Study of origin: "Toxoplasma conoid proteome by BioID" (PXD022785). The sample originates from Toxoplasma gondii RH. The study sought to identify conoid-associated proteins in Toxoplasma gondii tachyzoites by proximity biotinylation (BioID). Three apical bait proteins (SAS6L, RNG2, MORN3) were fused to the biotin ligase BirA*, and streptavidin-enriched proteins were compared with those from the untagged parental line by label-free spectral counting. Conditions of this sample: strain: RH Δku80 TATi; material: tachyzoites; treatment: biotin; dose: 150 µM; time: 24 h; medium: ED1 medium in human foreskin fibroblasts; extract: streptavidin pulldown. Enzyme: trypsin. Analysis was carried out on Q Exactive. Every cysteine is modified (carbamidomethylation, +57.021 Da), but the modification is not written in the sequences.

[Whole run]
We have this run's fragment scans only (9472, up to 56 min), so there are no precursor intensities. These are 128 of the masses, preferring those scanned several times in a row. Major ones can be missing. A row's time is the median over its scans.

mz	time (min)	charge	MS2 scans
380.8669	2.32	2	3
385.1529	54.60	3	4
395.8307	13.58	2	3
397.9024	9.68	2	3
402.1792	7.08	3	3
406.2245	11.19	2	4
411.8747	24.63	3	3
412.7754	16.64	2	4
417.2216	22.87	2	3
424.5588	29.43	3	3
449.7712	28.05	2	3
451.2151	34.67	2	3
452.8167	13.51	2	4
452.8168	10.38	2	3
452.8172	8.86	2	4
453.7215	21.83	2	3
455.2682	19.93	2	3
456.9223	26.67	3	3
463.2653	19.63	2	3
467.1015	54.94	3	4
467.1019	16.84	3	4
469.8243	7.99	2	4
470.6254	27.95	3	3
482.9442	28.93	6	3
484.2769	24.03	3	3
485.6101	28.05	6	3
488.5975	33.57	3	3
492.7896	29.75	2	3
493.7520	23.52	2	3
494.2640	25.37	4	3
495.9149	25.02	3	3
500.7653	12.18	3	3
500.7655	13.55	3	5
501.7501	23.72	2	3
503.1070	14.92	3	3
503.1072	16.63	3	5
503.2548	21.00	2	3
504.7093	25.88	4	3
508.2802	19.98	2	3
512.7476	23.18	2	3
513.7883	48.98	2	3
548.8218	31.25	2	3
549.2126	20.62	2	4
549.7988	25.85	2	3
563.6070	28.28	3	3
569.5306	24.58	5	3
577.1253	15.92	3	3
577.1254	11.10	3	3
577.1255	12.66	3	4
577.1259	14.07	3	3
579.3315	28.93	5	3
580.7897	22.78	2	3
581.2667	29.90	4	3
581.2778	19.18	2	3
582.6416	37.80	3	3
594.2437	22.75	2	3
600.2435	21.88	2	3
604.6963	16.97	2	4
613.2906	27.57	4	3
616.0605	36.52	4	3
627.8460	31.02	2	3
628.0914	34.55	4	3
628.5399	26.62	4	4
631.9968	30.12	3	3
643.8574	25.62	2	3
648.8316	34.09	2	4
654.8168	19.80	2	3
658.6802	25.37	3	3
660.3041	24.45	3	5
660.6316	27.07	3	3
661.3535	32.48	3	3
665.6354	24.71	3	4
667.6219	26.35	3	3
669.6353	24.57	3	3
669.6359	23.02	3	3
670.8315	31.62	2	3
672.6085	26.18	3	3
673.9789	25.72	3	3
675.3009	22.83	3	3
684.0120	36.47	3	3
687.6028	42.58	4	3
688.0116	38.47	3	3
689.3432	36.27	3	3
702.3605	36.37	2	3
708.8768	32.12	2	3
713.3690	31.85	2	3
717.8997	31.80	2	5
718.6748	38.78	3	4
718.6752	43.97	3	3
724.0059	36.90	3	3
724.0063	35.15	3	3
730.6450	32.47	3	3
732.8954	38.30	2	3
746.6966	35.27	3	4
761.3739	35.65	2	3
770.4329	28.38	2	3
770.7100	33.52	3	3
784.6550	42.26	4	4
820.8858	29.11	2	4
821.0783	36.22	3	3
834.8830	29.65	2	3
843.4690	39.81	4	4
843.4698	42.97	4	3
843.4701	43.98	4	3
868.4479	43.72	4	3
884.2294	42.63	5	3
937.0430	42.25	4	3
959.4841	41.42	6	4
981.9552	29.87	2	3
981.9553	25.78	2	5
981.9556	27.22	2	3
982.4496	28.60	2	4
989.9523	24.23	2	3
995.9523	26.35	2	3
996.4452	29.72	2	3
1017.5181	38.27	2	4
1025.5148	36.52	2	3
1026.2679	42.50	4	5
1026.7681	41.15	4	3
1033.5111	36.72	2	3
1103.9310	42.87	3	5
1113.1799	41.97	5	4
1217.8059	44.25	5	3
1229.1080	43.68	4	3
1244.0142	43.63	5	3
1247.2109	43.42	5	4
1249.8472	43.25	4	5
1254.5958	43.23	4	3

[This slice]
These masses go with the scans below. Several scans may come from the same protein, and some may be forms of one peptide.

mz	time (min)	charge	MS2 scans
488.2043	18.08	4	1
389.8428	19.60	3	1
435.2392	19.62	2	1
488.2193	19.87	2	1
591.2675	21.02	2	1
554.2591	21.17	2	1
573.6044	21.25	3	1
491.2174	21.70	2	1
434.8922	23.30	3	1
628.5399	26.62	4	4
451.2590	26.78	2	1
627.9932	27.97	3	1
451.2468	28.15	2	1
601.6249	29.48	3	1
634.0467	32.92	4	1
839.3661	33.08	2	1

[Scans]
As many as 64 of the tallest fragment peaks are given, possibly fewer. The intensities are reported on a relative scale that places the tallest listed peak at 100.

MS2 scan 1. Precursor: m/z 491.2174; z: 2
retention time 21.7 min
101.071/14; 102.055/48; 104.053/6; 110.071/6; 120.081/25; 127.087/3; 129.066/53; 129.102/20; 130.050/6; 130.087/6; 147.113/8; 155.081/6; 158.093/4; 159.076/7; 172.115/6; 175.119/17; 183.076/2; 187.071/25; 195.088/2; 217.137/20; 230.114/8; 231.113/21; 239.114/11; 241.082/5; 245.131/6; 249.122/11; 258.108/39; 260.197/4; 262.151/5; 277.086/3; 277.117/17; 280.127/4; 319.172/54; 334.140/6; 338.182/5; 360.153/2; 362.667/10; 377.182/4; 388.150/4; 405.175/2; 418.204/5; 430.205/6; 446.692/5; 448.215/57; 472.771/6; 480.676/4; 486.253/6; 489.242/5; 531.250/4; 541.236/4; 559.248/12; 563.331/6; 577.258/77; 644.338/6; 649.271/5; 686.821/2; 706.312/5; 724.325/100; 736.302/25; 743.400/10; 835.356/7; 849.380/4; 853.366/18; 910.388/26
Interpreted peaks: {"y1": 175.119, "y2": 262.151, "y3": 319.172, "y4": 448.215, "y5": 577.258, "y6": 724.325, "y6 2+": 362.667, "y7": 853.366, "y8": 910.388, "b2": 129.066, "b3": 258.108, "b4": 405.175, "y1-NH3": 158.093, "y4-H2O": 430.205, "y5-H2O": 559.248, "y5-H2O 2+": 280.127, "y6-H2O": 706.312, "y7-H2O": 835.356, "y8-H2O 2+": 446.692, "a2": 101.071, "a3": 230.114, "a4": 377.182, "internal GE-CO": 159.076, "internal GE": 187.071, "internal EF-CO": 249.122, "internal EF": 277.117, "internal GEF": 334.140, "E immonium": 102.055, "F immonium": 120.081}
Suggested sequence: AGEFEEGSR (confidence 99%)

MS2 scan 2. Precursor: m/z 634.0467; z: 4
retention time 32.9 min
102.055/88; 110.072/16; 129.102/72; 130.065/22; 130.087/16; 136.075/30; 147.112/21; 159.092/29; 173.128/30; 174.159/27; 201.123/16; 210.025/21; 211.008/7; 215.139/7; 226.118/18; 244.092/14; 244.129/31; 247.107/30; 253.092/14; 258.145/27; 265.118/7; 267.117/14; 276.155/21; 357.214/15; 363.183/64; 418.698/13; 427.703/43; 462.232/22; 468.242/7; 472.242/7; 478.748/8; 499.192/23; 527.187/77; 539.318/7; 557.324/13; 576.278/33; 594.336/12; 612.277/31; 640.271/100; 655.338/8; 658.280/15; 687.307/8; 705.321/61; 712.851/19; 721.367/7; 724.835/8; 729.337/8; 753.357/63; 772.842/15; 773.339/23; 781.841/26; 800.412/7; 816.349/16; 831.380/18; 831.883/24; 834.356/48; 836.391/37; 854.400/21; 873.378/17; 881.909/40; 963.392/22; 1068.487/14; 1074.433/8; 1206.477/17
Interpreted peaks: {"y1": 147.112, "y2": 276.155, "y3": 462.232, "y4": 576.278, "y5": 705.321, "y6": 834.356, "y7": 963.392, "y9": 1206.477, "y12 2+": 781.841, "y13 2+": 831.380, "y14 2+": 881.909, "b5": 658.280, "b18 3+": 753.357, "y1-H2O": 129.102, "y1-NH3": 130.087, "y2-H2O": 258.145, "y5-H2O": 687.307, "y6-H2O": 816.349, "y8-NH3": 1074.433, "y12-H2O 2+": 772.842, "y12-NH3 2+": 773.339, "b4-H2O": 527.187, "b5-H2O": 640.271, "b7-H2O": 854.400, "b7-H2O 2+": 427.703, "b9-H2O": 1068.487, "b11-H2O 2+": 655.338, "b12-H2O 2+": 712.851, "a1": 102.055, "a2": 265.118, "internal TV-CO": 173.128, "internal TV": 201.123, "internal IT": 215.139, "internal DQ": 244.092, "internal DK": 244.129, "internal DH": 253.092, "internal DKI": 357.214, "internal DKID": 472.242, "H immonium": 110.072, "Y immonium": 136.075, "W immonium": 159.092, "y13 2+ iso1": 831.883}
Suggested sequence: EYDHLITVDKIDQEEENWEK (confidence 99%)

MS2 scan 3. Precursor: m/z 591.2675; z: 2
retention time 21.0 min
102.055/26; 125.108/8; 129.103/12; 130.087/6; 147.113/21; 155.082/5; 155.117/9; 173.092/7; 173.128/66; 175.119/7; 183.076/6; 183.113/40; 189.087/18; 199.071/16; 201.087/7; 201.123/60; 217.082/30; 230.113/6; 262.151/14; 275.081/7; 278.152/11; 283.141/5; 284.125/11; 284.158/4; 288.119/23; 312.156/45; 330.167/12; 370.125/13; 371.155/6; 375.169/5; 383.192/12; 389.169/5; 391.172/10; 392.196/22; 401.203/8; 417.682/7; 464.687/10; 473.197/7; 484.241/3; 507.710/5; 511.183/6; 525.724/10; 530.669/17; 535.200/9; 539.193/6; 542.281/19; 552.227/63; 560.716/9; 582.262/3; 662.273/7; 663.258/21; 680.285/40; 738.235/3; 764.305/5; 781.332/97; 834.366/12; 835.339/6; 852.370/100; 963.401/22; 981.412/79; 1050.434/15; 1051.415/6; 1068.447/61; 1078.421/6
Interpreted peaks: {"y1": 147.113, "y2": 278.152, "y3": 392.196, "y4": 552.227, "y5": 680.285, "y6": 781.332, "y6 2+": 391.172, "y7": 852.370, "y8": 981.412, "y9": 1068.447, "b2": 201.123, "b3": 330.167, "b4": 401.203, "y1-H2O": 129.103, "y1-NH3": 130.087, "y3-NH3": 375.169, "y4-NH3": 535.200, "y5-NH3": 663.258, "y6-NH3": 764.305, "y7-H2O": 834.366, "y7-NH3": 835.339, "y7-H2O 2+": 417.682, "y8-H2O": 963.401, "y9-H2O": 1050.434, "y9-NH3": 1051.415, "y9-H2O 2+": 525.724, "b2-H2O": 183.113, "b3-H2O": 312.156, "b4-H2O": 383.192, "b5-H2O": 484.241, "a2": 173.128, "p-H2O 2+": 582.262, "internal AT-H2O": 155.082, "internal AT": 173.092, "internal EA-H2O": 183.076, "internal SE-CO": 189.087, "internal SE-H2O": 199.071, "internal EA": 201.087, "internal SE": 217.082, "internal TQ": 230.113, "internal CN": 275.081, "internal SEA": 288.119, "internal SEAT": 389.169, "E immonium": 102.055}
Suggested sequence: LSEATQCNMK (confidence 99%)

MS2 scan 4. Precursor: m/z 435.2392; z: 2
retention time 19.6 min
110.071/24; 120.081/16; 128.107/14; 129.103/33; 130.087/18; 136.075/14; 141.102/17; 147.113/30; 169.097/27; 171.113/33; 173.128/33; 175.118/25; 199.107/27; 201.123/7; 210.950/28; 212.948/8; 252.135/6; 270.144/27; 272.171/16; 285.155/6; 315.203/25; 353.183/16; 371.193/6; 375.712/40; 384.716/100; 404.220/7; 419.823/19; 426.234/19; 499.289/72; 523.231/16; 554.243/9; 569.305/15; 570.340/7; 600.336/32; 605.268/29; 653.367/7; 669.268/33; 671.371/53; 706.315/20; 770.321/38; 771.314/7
Interpreted peaks: {"y1": 147.113, "y3": 315.203, "y5": 499.289, "y6": 600.336, "y7": 671.371, "y8 2+": 384.716, "b2": 199.107, "b3": 270.144, "b4": 371.193, "y1-H2O": 129.103, "y1-NH3": 130.087, "y2-NH3": 201.123, "y7-H2O": 653.367, "y8-H2O 2+": 375.712, "b3-H2O": 252.135, "b4-H2O": 353.183, "a2": 171.113, "p-H2O 2+": 426.234, "internal PA-CO": 141.102, "internal PA": 169.097}
Suggested sequence: TPATPSPAK (confidence 99%)

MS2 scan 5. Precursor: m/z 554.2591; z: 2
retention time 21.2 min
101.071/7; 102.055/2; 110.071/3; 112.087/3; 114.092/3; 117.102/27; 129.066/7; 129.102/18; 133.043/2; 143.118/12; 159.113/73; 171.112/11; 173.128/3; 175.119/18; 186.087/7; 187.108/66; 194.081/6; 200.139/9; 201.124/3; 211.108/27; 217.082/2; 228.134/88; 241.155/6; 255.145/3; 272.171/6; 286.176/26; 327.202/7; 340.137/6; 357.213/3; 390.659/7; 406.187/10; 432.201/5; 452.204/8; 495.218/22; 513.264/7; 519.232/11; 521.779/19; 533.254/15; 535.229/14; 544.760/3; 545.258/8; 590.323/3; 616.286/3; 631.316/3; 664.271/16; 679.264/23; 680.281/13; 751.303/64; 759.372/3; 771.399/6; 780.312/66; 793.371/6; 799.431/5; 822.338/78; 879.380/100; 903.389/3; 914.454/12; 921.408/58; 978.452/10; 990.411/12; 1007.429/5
Interpreted peaks: {"y1": 175.119, "y3": 406.187, "y4": 535.229, "y5": 664.271, "y6": 751.303, "y7": 822.338, "y8": 921.408, "b2": 187.108, "b3": 286.176, "b4": 357.213, "y8-H2O 2+": 452.204, "a2": 159.113, "p-H2O 2+": 545.258, "internal VA-CO": 143.118, "internal VA": 171.112, "internal SE": 217.082, "E immonium": 102.055, "R-NH3 immonium": 112.087, "C(cam) immonium": 133.043}
Suggested sequence: SVVASEECAR (confidence 99%)
Further peaks fit a co-eluting peptide: VQVTCSCPR, charge 2, m/z 553.76; its peaks: b2 228.134, y2 272.171, b3 327.202, y3 432.201, y4 519.232, y5 679.264, y6 780.312, y7 879.380

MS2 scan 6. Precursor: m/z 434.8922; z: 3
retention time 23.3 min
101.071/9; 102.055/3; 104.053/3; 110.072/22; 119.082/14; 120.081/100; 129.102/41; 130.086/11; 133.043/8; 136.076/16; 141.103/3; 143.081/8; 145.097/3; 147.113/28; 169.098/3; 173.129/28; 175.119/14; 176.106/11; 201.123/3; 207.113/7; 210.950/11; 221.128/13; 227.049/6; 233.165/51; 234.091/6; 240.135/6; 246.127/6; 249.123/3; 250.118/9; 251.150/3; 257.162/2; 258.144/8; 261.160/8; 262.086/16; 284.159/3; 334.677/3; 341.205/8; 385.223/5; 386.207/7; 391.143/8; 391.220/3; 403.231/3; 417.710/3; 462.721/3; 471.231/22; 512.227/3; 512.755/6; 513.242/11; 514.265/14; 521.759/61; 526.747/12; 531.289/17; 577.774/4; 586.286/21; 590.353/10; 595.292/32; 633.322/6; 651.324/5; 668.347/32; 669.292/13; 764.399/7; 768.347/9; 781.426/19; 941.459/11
Interpreted peaks: {"y1": 147.113, "y3": 403.231, "y4": 531.289, "y5": 668.347, "y5 2+": 334.677, "y6": 781.426, "y6 2+": 391.220, "y7": 941.459, "y7 2+": 471.231, "y8 2+": 521.759, "y9 2+": 595.292, "b2": 261.160, "y1-H2O": 129.102, "y1-NH3": 130.086, "y2-H2O": 257.162, "y2-NH3": 258.144, "y3-NH3": 386.207, "y4-NH3": 514.265, "y5-NH3": 651.324, "y6-NH3": 764.399, "y7-NH3 2+": 462.721, "y8-H2O 2+": 512.755, "y8-NH3 2+": 513.242, "y9-H2O 2+": 586.286, "a2": 233.165, "internal FT-CO": 221.128, "internal TC-CO": 234.091, "internal FT": 249.123, "internal LH": 251.150, "internal TC": 262.086, "internal TCLH": 512.227, "Q immonium": 101.071, "H immonium": 110.072, "F immonium": 120.081, "C(cam) immonium": 133.043}
Suggested sequence: LFTCLHQQQK (confidence 99%)

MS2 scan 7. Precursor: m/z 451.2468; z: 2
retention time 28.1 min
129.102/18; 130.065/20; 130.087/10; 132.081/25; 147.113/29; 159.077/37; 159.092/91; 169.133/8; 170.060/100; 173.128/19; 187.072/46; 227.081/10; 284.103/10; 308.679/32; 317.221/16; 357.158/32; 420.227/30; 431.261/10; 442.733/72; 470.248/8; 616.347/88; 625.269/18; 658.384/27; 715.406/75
Interpreted peaks: {"y1": 147.113, "y3": 317.221, "y4": 431.261, "y7": 658.384, "y8": 715.406, "y1-H2O": 129.102, "y1-NH3": 130.087, "b7-NH3": 625.269, "p-NH3 2+": 442.733, "W immonium": 159.092}
Suggested sequence: WGGGINGIK (confidence 90%) / DAVPVCIK (confidence 10%)

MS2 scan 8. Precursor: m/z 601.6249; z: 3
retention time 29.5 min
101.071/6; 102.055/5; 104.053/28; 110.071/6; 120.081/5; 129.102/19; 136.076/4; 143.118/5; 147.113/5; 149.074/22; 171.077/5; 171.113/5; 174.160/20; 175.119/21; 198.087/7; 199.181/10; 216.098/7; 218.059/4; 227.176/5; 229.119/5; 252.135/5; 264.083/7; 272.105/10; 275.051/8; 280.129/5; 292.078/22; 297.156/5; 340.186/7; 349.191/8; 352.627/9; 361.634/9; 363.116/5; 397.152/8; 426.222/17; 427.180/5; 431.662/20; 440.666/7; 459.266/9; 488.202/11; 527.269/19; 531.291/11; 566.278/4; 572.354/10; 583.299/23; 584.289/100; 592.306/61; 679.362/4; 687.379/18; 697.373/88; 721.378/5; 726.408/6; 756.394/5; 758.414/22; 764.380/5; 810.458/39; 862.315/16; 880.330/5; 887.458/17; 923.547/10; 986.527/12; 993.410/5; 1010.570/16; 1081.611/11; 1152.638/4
Interpreted peaks: {"y1": 175.119, "y4": 426.222, "y5": 527.269, "y6": 584.289, "y7": 697.373, "y7 2+": 349.191, "y8": 810.458, "y9": 923.547, "y10": 1010.570, "y11": 1081.611, "y12": 1152.638, "y16 2+": 756.394, "b2": 292.078, "b3": 363.116, "b9": 880.330, "b10": 993.410, "y6-H2O": 566.278, "y7-H2O": 679.362, "y7-H2O 2+": 340.186, "b9-H2O": 862.315, "a2": 264.083, "internal IG-CO": 143.118, "internal IG": 171.113, "internal GTG-H2O": 198.087, "internal LI-CO": 199.181, "internal GTG": 216.098, "internal LI": 227.176, "M immonium": 104.053, "H immonium": 110.071}
Suggested sequence: MCASNSAASLIIGTGGHR (confidence 99%)

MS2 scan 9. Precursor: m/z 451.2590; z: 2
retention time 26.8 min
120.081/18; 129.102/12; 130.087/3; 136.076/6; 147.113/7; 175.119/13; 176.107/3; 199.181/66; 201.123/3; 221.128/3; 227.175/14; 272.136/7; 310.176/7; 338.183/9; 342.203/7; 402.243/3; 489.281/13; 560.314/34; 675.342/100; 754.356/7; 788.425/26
Interpreted peaks: {"y1": 175.119, "y3": 402.243, "y4": 489.281, "y5": 560.314, "y6": 675.342, "y7": 788.425, "b2": 227.175, "b3": 342.203, "y2-NH3": 272.136, "a2": 199.181, "internal SL": 201.123}
Suggested sequence: ILDASLNR (confidence 99%)

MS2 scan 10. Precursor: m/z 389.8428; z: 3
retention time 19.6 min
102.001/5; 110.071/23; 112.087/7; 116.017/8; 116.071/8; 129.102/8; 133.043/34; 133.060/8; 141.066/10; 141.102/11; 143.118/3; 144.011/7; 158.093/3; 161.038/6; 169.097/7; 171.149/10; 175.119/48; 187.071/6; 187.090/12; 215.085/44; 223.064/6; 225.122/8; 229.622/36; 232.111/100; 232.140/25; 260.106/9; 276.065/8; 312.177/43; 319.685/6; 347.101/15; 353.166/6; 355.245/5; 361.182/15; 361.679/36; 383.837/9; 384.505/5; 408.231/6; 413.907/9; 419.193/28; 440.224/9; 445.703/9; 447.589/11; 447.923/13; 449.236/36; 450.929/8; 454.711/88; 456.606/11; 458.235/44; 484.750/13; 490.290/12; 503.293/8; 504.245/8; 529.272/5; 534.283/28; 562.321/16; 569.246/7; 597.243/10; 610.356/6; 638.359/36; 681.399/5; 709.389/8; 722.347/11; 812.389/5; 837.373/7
Interpreted peaks: {"y1": 175.119, "y2": 312.177, "y3": 449.236, "y3 2+": 225.122, "y4": 562.321, "y5": 722.347, "y5 2+": 361.679, "y6": 837.373, "y6 2+": 419.193, "y7 2+": 454.711, "y8 2+": 504.245, "b2": 260.106, "y1-NH3": 158.093, "y5-NH3 2+": 353.166, "y7-H2O 2+": 445.703, "a1": 133.043, "a2": 232.111, "p-H2O 3+": 383.837, "internal AD": 187.071, "internal DC": 276.065, "internal ADC": 347.101, "H immonium": 110.071, "R-NH3 immonium": 112.087}
Suggested sequence: CVADCLHHR (confidence 99%)

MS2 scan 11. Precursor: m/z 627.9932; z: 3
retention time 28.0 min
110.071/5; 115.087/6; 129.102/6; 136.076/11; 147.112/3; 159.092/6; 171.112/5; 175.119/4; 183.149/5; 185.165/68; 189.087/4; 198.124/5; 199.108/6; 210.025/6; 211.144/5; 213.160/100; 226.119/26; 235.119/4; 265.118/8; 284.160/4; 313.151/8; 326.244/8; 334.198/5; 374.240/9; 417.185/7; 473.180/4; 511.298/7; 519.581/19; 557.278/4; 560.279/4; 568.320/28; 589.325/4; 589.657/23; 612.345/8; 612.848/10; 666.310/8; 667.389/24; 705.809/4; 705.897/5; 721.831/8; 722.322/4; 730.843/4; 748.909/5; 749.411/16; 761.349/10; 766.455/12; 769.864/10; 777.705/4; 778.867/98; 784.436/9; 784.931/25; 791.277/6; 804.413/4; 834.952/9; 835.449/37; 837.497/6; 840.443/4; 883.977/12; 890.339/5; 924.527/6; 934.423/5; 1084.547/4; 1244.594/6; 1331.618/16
Interpreted peaks: {"y1": 147.112, "y4": 374.240, "y5": 511.298, "y6": 568.320, "y7": 667.389, "y7 2+": 334.198, "y8": 766.455, "y9": 837.497, "y10": 924.527, "y11": 1084.547, "y12": 1244.594, "y13": 1331.618, "y13 2+": 666.310, "y15 2+": 778.867, "y15 3+": 519.581, "y16 3+": 557.278, "b2": 213.160, "b3": 326.244, "y1-H2O": 129.102, "y14-NH3 2+": 721.831, "y15-H2O 2+": 769.864, "a2": 185.165, "internal AV": 171.112, "internal IP-CO": 183.149, "internal PQ-CO": 198.124, "internal IP": 211.144, "internal PQ": 226.119, "internal PQS": 313.151, "internal PQSC": 473.180, "H immonium": 110.071}
Suggested sequence: VIIPQSCCSAVVGHGGLK (confidence 99%)

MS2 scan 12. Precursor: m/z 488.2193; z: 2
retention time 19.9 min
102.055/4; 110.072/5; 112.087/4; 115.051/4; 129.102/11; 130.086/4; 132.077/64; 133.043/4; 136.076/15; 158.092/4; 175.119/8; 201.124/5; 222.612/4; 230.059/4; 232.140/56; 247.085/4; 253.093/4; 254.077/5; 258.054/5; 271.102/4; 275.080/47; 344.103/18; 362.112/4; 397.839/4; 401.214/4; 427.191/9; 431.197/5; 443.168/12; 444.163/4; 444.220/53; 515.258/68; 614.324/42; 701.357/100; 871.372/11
Interpreted peaks: {"y1": 175.119, "y2": 232.140, "y4": 444.220, "y4 2+": 222.612, "y5": 515.258, "y6": 614.324, "y7": 701.357, "y8 2+": 431.197, "b2": 275.080, "b3": 362.112, "y1-NH3": 158.092, "y4-NH3": 427.191, "b2-NH3": 258.054, "b3-H2O": 344.103, "b4-H2O": 443.168, "a2": 247.085, "R-NH3 immonium": 112.087, "C(cam) immonium": 133.043}
Suggested sequence: NCSVAPDGR (confidence 99%)

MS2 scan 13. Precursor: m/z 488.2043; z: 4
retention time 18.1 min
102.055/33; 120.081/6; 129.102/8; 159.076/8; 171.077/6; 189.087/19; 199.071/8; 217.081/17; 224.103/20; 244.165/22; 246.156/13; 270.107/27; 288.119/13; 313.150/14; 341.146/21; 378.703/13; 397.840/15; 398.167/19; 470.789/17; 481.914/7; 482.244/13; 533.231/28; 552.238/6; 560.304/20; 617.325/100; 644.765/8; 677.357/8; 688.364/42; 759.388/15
Interpreted peaks: {"y2": 246.156, "y5": 533.231, "b2 2+": 129.102, "b13 2+": 644.765, "E immonium": 102.055}
Suggested sequence: KKGGADGEDDEEGEGDDAR (confidence 60%) / another sequence or form (confidence 40%)

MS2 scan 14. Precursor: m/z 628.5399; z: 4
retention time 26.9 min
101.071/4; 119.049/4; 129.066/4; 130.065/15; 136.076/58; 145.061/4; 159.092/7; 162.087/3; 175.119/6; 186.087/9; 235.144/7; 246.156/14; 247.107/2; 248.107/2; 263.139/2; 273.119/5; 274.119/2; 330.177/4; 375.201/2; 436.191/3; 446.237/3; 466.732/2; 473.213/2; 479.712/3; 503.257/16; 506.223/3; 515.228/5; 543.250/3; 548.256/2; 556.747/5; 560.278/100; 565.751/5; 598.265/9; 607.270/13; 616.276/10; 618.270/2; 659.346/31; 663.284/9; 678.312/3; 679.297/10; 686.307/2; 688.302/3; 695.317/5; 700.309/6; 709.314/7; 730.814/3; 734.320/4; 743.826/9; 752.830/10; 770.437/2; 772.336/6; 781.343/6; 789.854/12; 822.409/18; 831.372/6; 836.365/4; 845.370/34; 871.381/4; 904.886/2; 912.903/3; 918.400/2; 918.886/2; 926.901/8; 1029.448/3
Interpreted peaks: no ion series assigned
Suggested sequence: no peptide assigned

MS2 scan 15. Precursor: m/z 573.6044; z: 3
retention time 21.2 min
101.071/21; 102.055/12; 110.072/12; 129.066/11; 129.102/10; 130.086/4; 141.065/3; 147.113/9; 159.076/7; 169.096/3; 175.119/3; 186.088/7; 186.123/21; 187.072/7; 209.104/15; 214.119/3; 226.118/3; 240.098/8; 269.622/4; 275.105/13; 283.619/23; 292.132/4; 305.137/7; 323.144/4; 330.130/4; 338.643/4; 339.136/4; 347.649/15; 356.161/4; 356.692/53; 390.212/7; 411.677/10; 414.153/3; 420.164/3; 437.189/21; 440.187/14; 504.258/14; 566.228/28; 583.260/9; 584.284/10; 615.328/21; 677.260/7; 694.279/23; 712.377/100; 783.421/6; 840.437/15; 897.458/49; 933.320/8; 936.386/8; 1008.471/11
Interpreted peaks: {"y1": 147.113, "y3": 390.212, "y5": 615.328, "y6": 712.377, "y6 2+": 356.692, "y7": 783.421, "y8": 840.437, "y9": 897.458, "b2": 209.104, "b3": 323.144, "b4": 437.189, "b5": 566.228, "b5 2+": 283.619, "b6": 694.279, "b6 2+": 347.649, "b7 2+": 411.677, "b8 2+": 440.187, "b9": 936.386, "y1-H2O": 129.102, "y1-NH3": 130.086, "b3-H2O": 305.137, "b4-NH3": 420.164, "b5-NH3 2+": 275.105, "b6-NH3": 677.260, "b6-H2O 2+": 338.643, "b6-NH3 2+": 339.136, "internal GA": 129.066, "internal AP": 169.096, "internal AN": 186.088, "internal PQ": 226.118, "Q immonium": 101.071, "E immonium": 102.055, "H immonium": 110.072}
Suggested sequence: HANNEQQGGAPPQGWK (confidence 99%)

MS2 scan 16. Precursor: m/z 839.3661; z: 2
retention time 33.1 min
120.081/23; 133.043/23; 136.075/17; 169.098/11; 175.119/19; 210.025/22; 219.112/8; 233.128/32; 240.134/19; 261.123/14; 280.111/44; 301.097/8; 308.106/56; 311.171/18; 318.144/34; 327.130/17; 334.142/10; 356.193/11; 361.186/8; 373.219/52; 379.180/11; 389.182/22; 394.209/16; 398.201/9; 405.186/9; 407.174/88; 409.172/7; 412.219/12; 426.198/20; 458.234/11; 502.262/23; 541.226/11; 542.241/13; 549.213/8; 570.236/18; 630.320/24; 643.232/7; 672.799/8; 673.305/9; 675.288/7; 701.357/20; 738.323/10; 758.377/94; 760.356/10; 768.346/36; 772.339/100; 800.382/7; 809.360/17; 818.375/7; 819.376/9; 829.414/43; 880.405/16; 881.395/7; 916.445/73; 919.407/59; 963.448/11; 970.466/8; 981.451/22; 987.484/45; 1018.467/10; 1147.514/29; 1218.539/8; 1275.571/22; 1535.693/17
Interpreted peaks: {"y1": 175.119, "y3": 361.186, "y4": 458.234, "y6": 675.288, "y7": 772.339, "y8": 919.407, "y9": 1018.467, "y12 2+": 672.799, "b2": 219.112, "b3": 334.142, "b6-NH3": 643.232, "F immonium": 120.081, "C(cam) immonium": 133.043, "y12 2+ iso1": 673.305}
Suggested sequence: FADPDNVFPGCPGER (confidence 99%)
Further peaks fit a co-eluting peptide: CFVYPAAATPYGACASAGAQEPTR, charge 3, m/z 839.38; its peaks: b2 308.106, y3 373.219, b3 407.174, y4 502.262, b4 570.236, y5 630.320, y6 701.357, b6 738.323, y7 758.377, b7 809.360, y8 829.414, b8 880.405, y9 916.445, b9 981.451, y10 987.484, y11 1147.514, y13 1275.571, y15 1535.693

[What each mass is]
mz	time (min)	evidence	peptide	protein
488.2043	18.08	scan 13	KKGGADGEDDEEGEGDDAR (uncertain)	Signal recognition particle protein, putative (V4ZHI2), if the peptide is right
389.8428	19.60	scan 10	CVADCLHHR	glutamate--tRNA ligase (V4YUG0)
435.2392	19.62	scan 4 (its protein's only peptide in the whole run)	TPATPSPAK	Phospholipase (B9QME1) (rests on one peptide)
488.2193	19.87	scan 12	NCSVAPDGR	glutamine--tRNA ligase (B6KTZ0)
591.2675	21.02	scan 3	LSEATQCNMK	KH domain protein (A0A125YU86)
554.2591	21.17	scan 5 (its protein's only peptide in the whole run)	SVVASEECAR	Long-chain fatty acid CoA ligase, putative (V4YTZ2) (rests on one peptide)
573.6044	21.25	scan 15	HANNEQQGGAPPQGWK	glutamate--tRNA ligase (V4YUG0)
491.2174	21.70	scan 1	AGEFEEGSR	glutamine--tRNA ligase (B6KTZ0)
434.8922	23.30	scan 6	LFTCLHQQQK	Signal recognition particle protein, putative (V4ZHI2)
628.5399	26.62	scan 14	not assigned	-
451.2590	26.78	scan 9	ILDASLNR	KH domain protein (A0A125YU86)
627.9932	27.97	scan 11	VIIPQSCCSAVVGHGGLK	KH domain protein (A0A125YU86)
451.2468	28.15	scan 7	WGGGINGIK	-
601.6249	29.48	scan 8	MCASNSAASLIIGTGGHR	KH domain protein (A0A125YU86)
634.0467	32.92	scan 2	EYDHLITVDKIDQEEENWEK	glutamate--tRNA ligase (V4YUG0)
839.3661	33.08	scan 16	FADPDNVFPGCPGER	KH domain protein (A0A125YU86)

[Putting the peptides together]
- Scans 1 and 12: 2 peptides of glutamine--tRNA ligase (BN1205_007070, B6KTZ0). These scans cover residues 409-417 and 689-697 of its 860 residues.
- Scans 2, 10 and 15: 3 peptides of glutamate--tRNA ligase (TGVEG_263870, V4YUG0). These scans cover residues 197-212, 458-466 and 731-750 of its 828 residues.
- Scans 3, 8, 9, 11 and 16: 5 peptides of KH domain protein (TGVEG_241170, A0A125YU86). These scans cover residues 790-807, 939-963, 1001-1018 and 1231-1238 of its 1275 residues.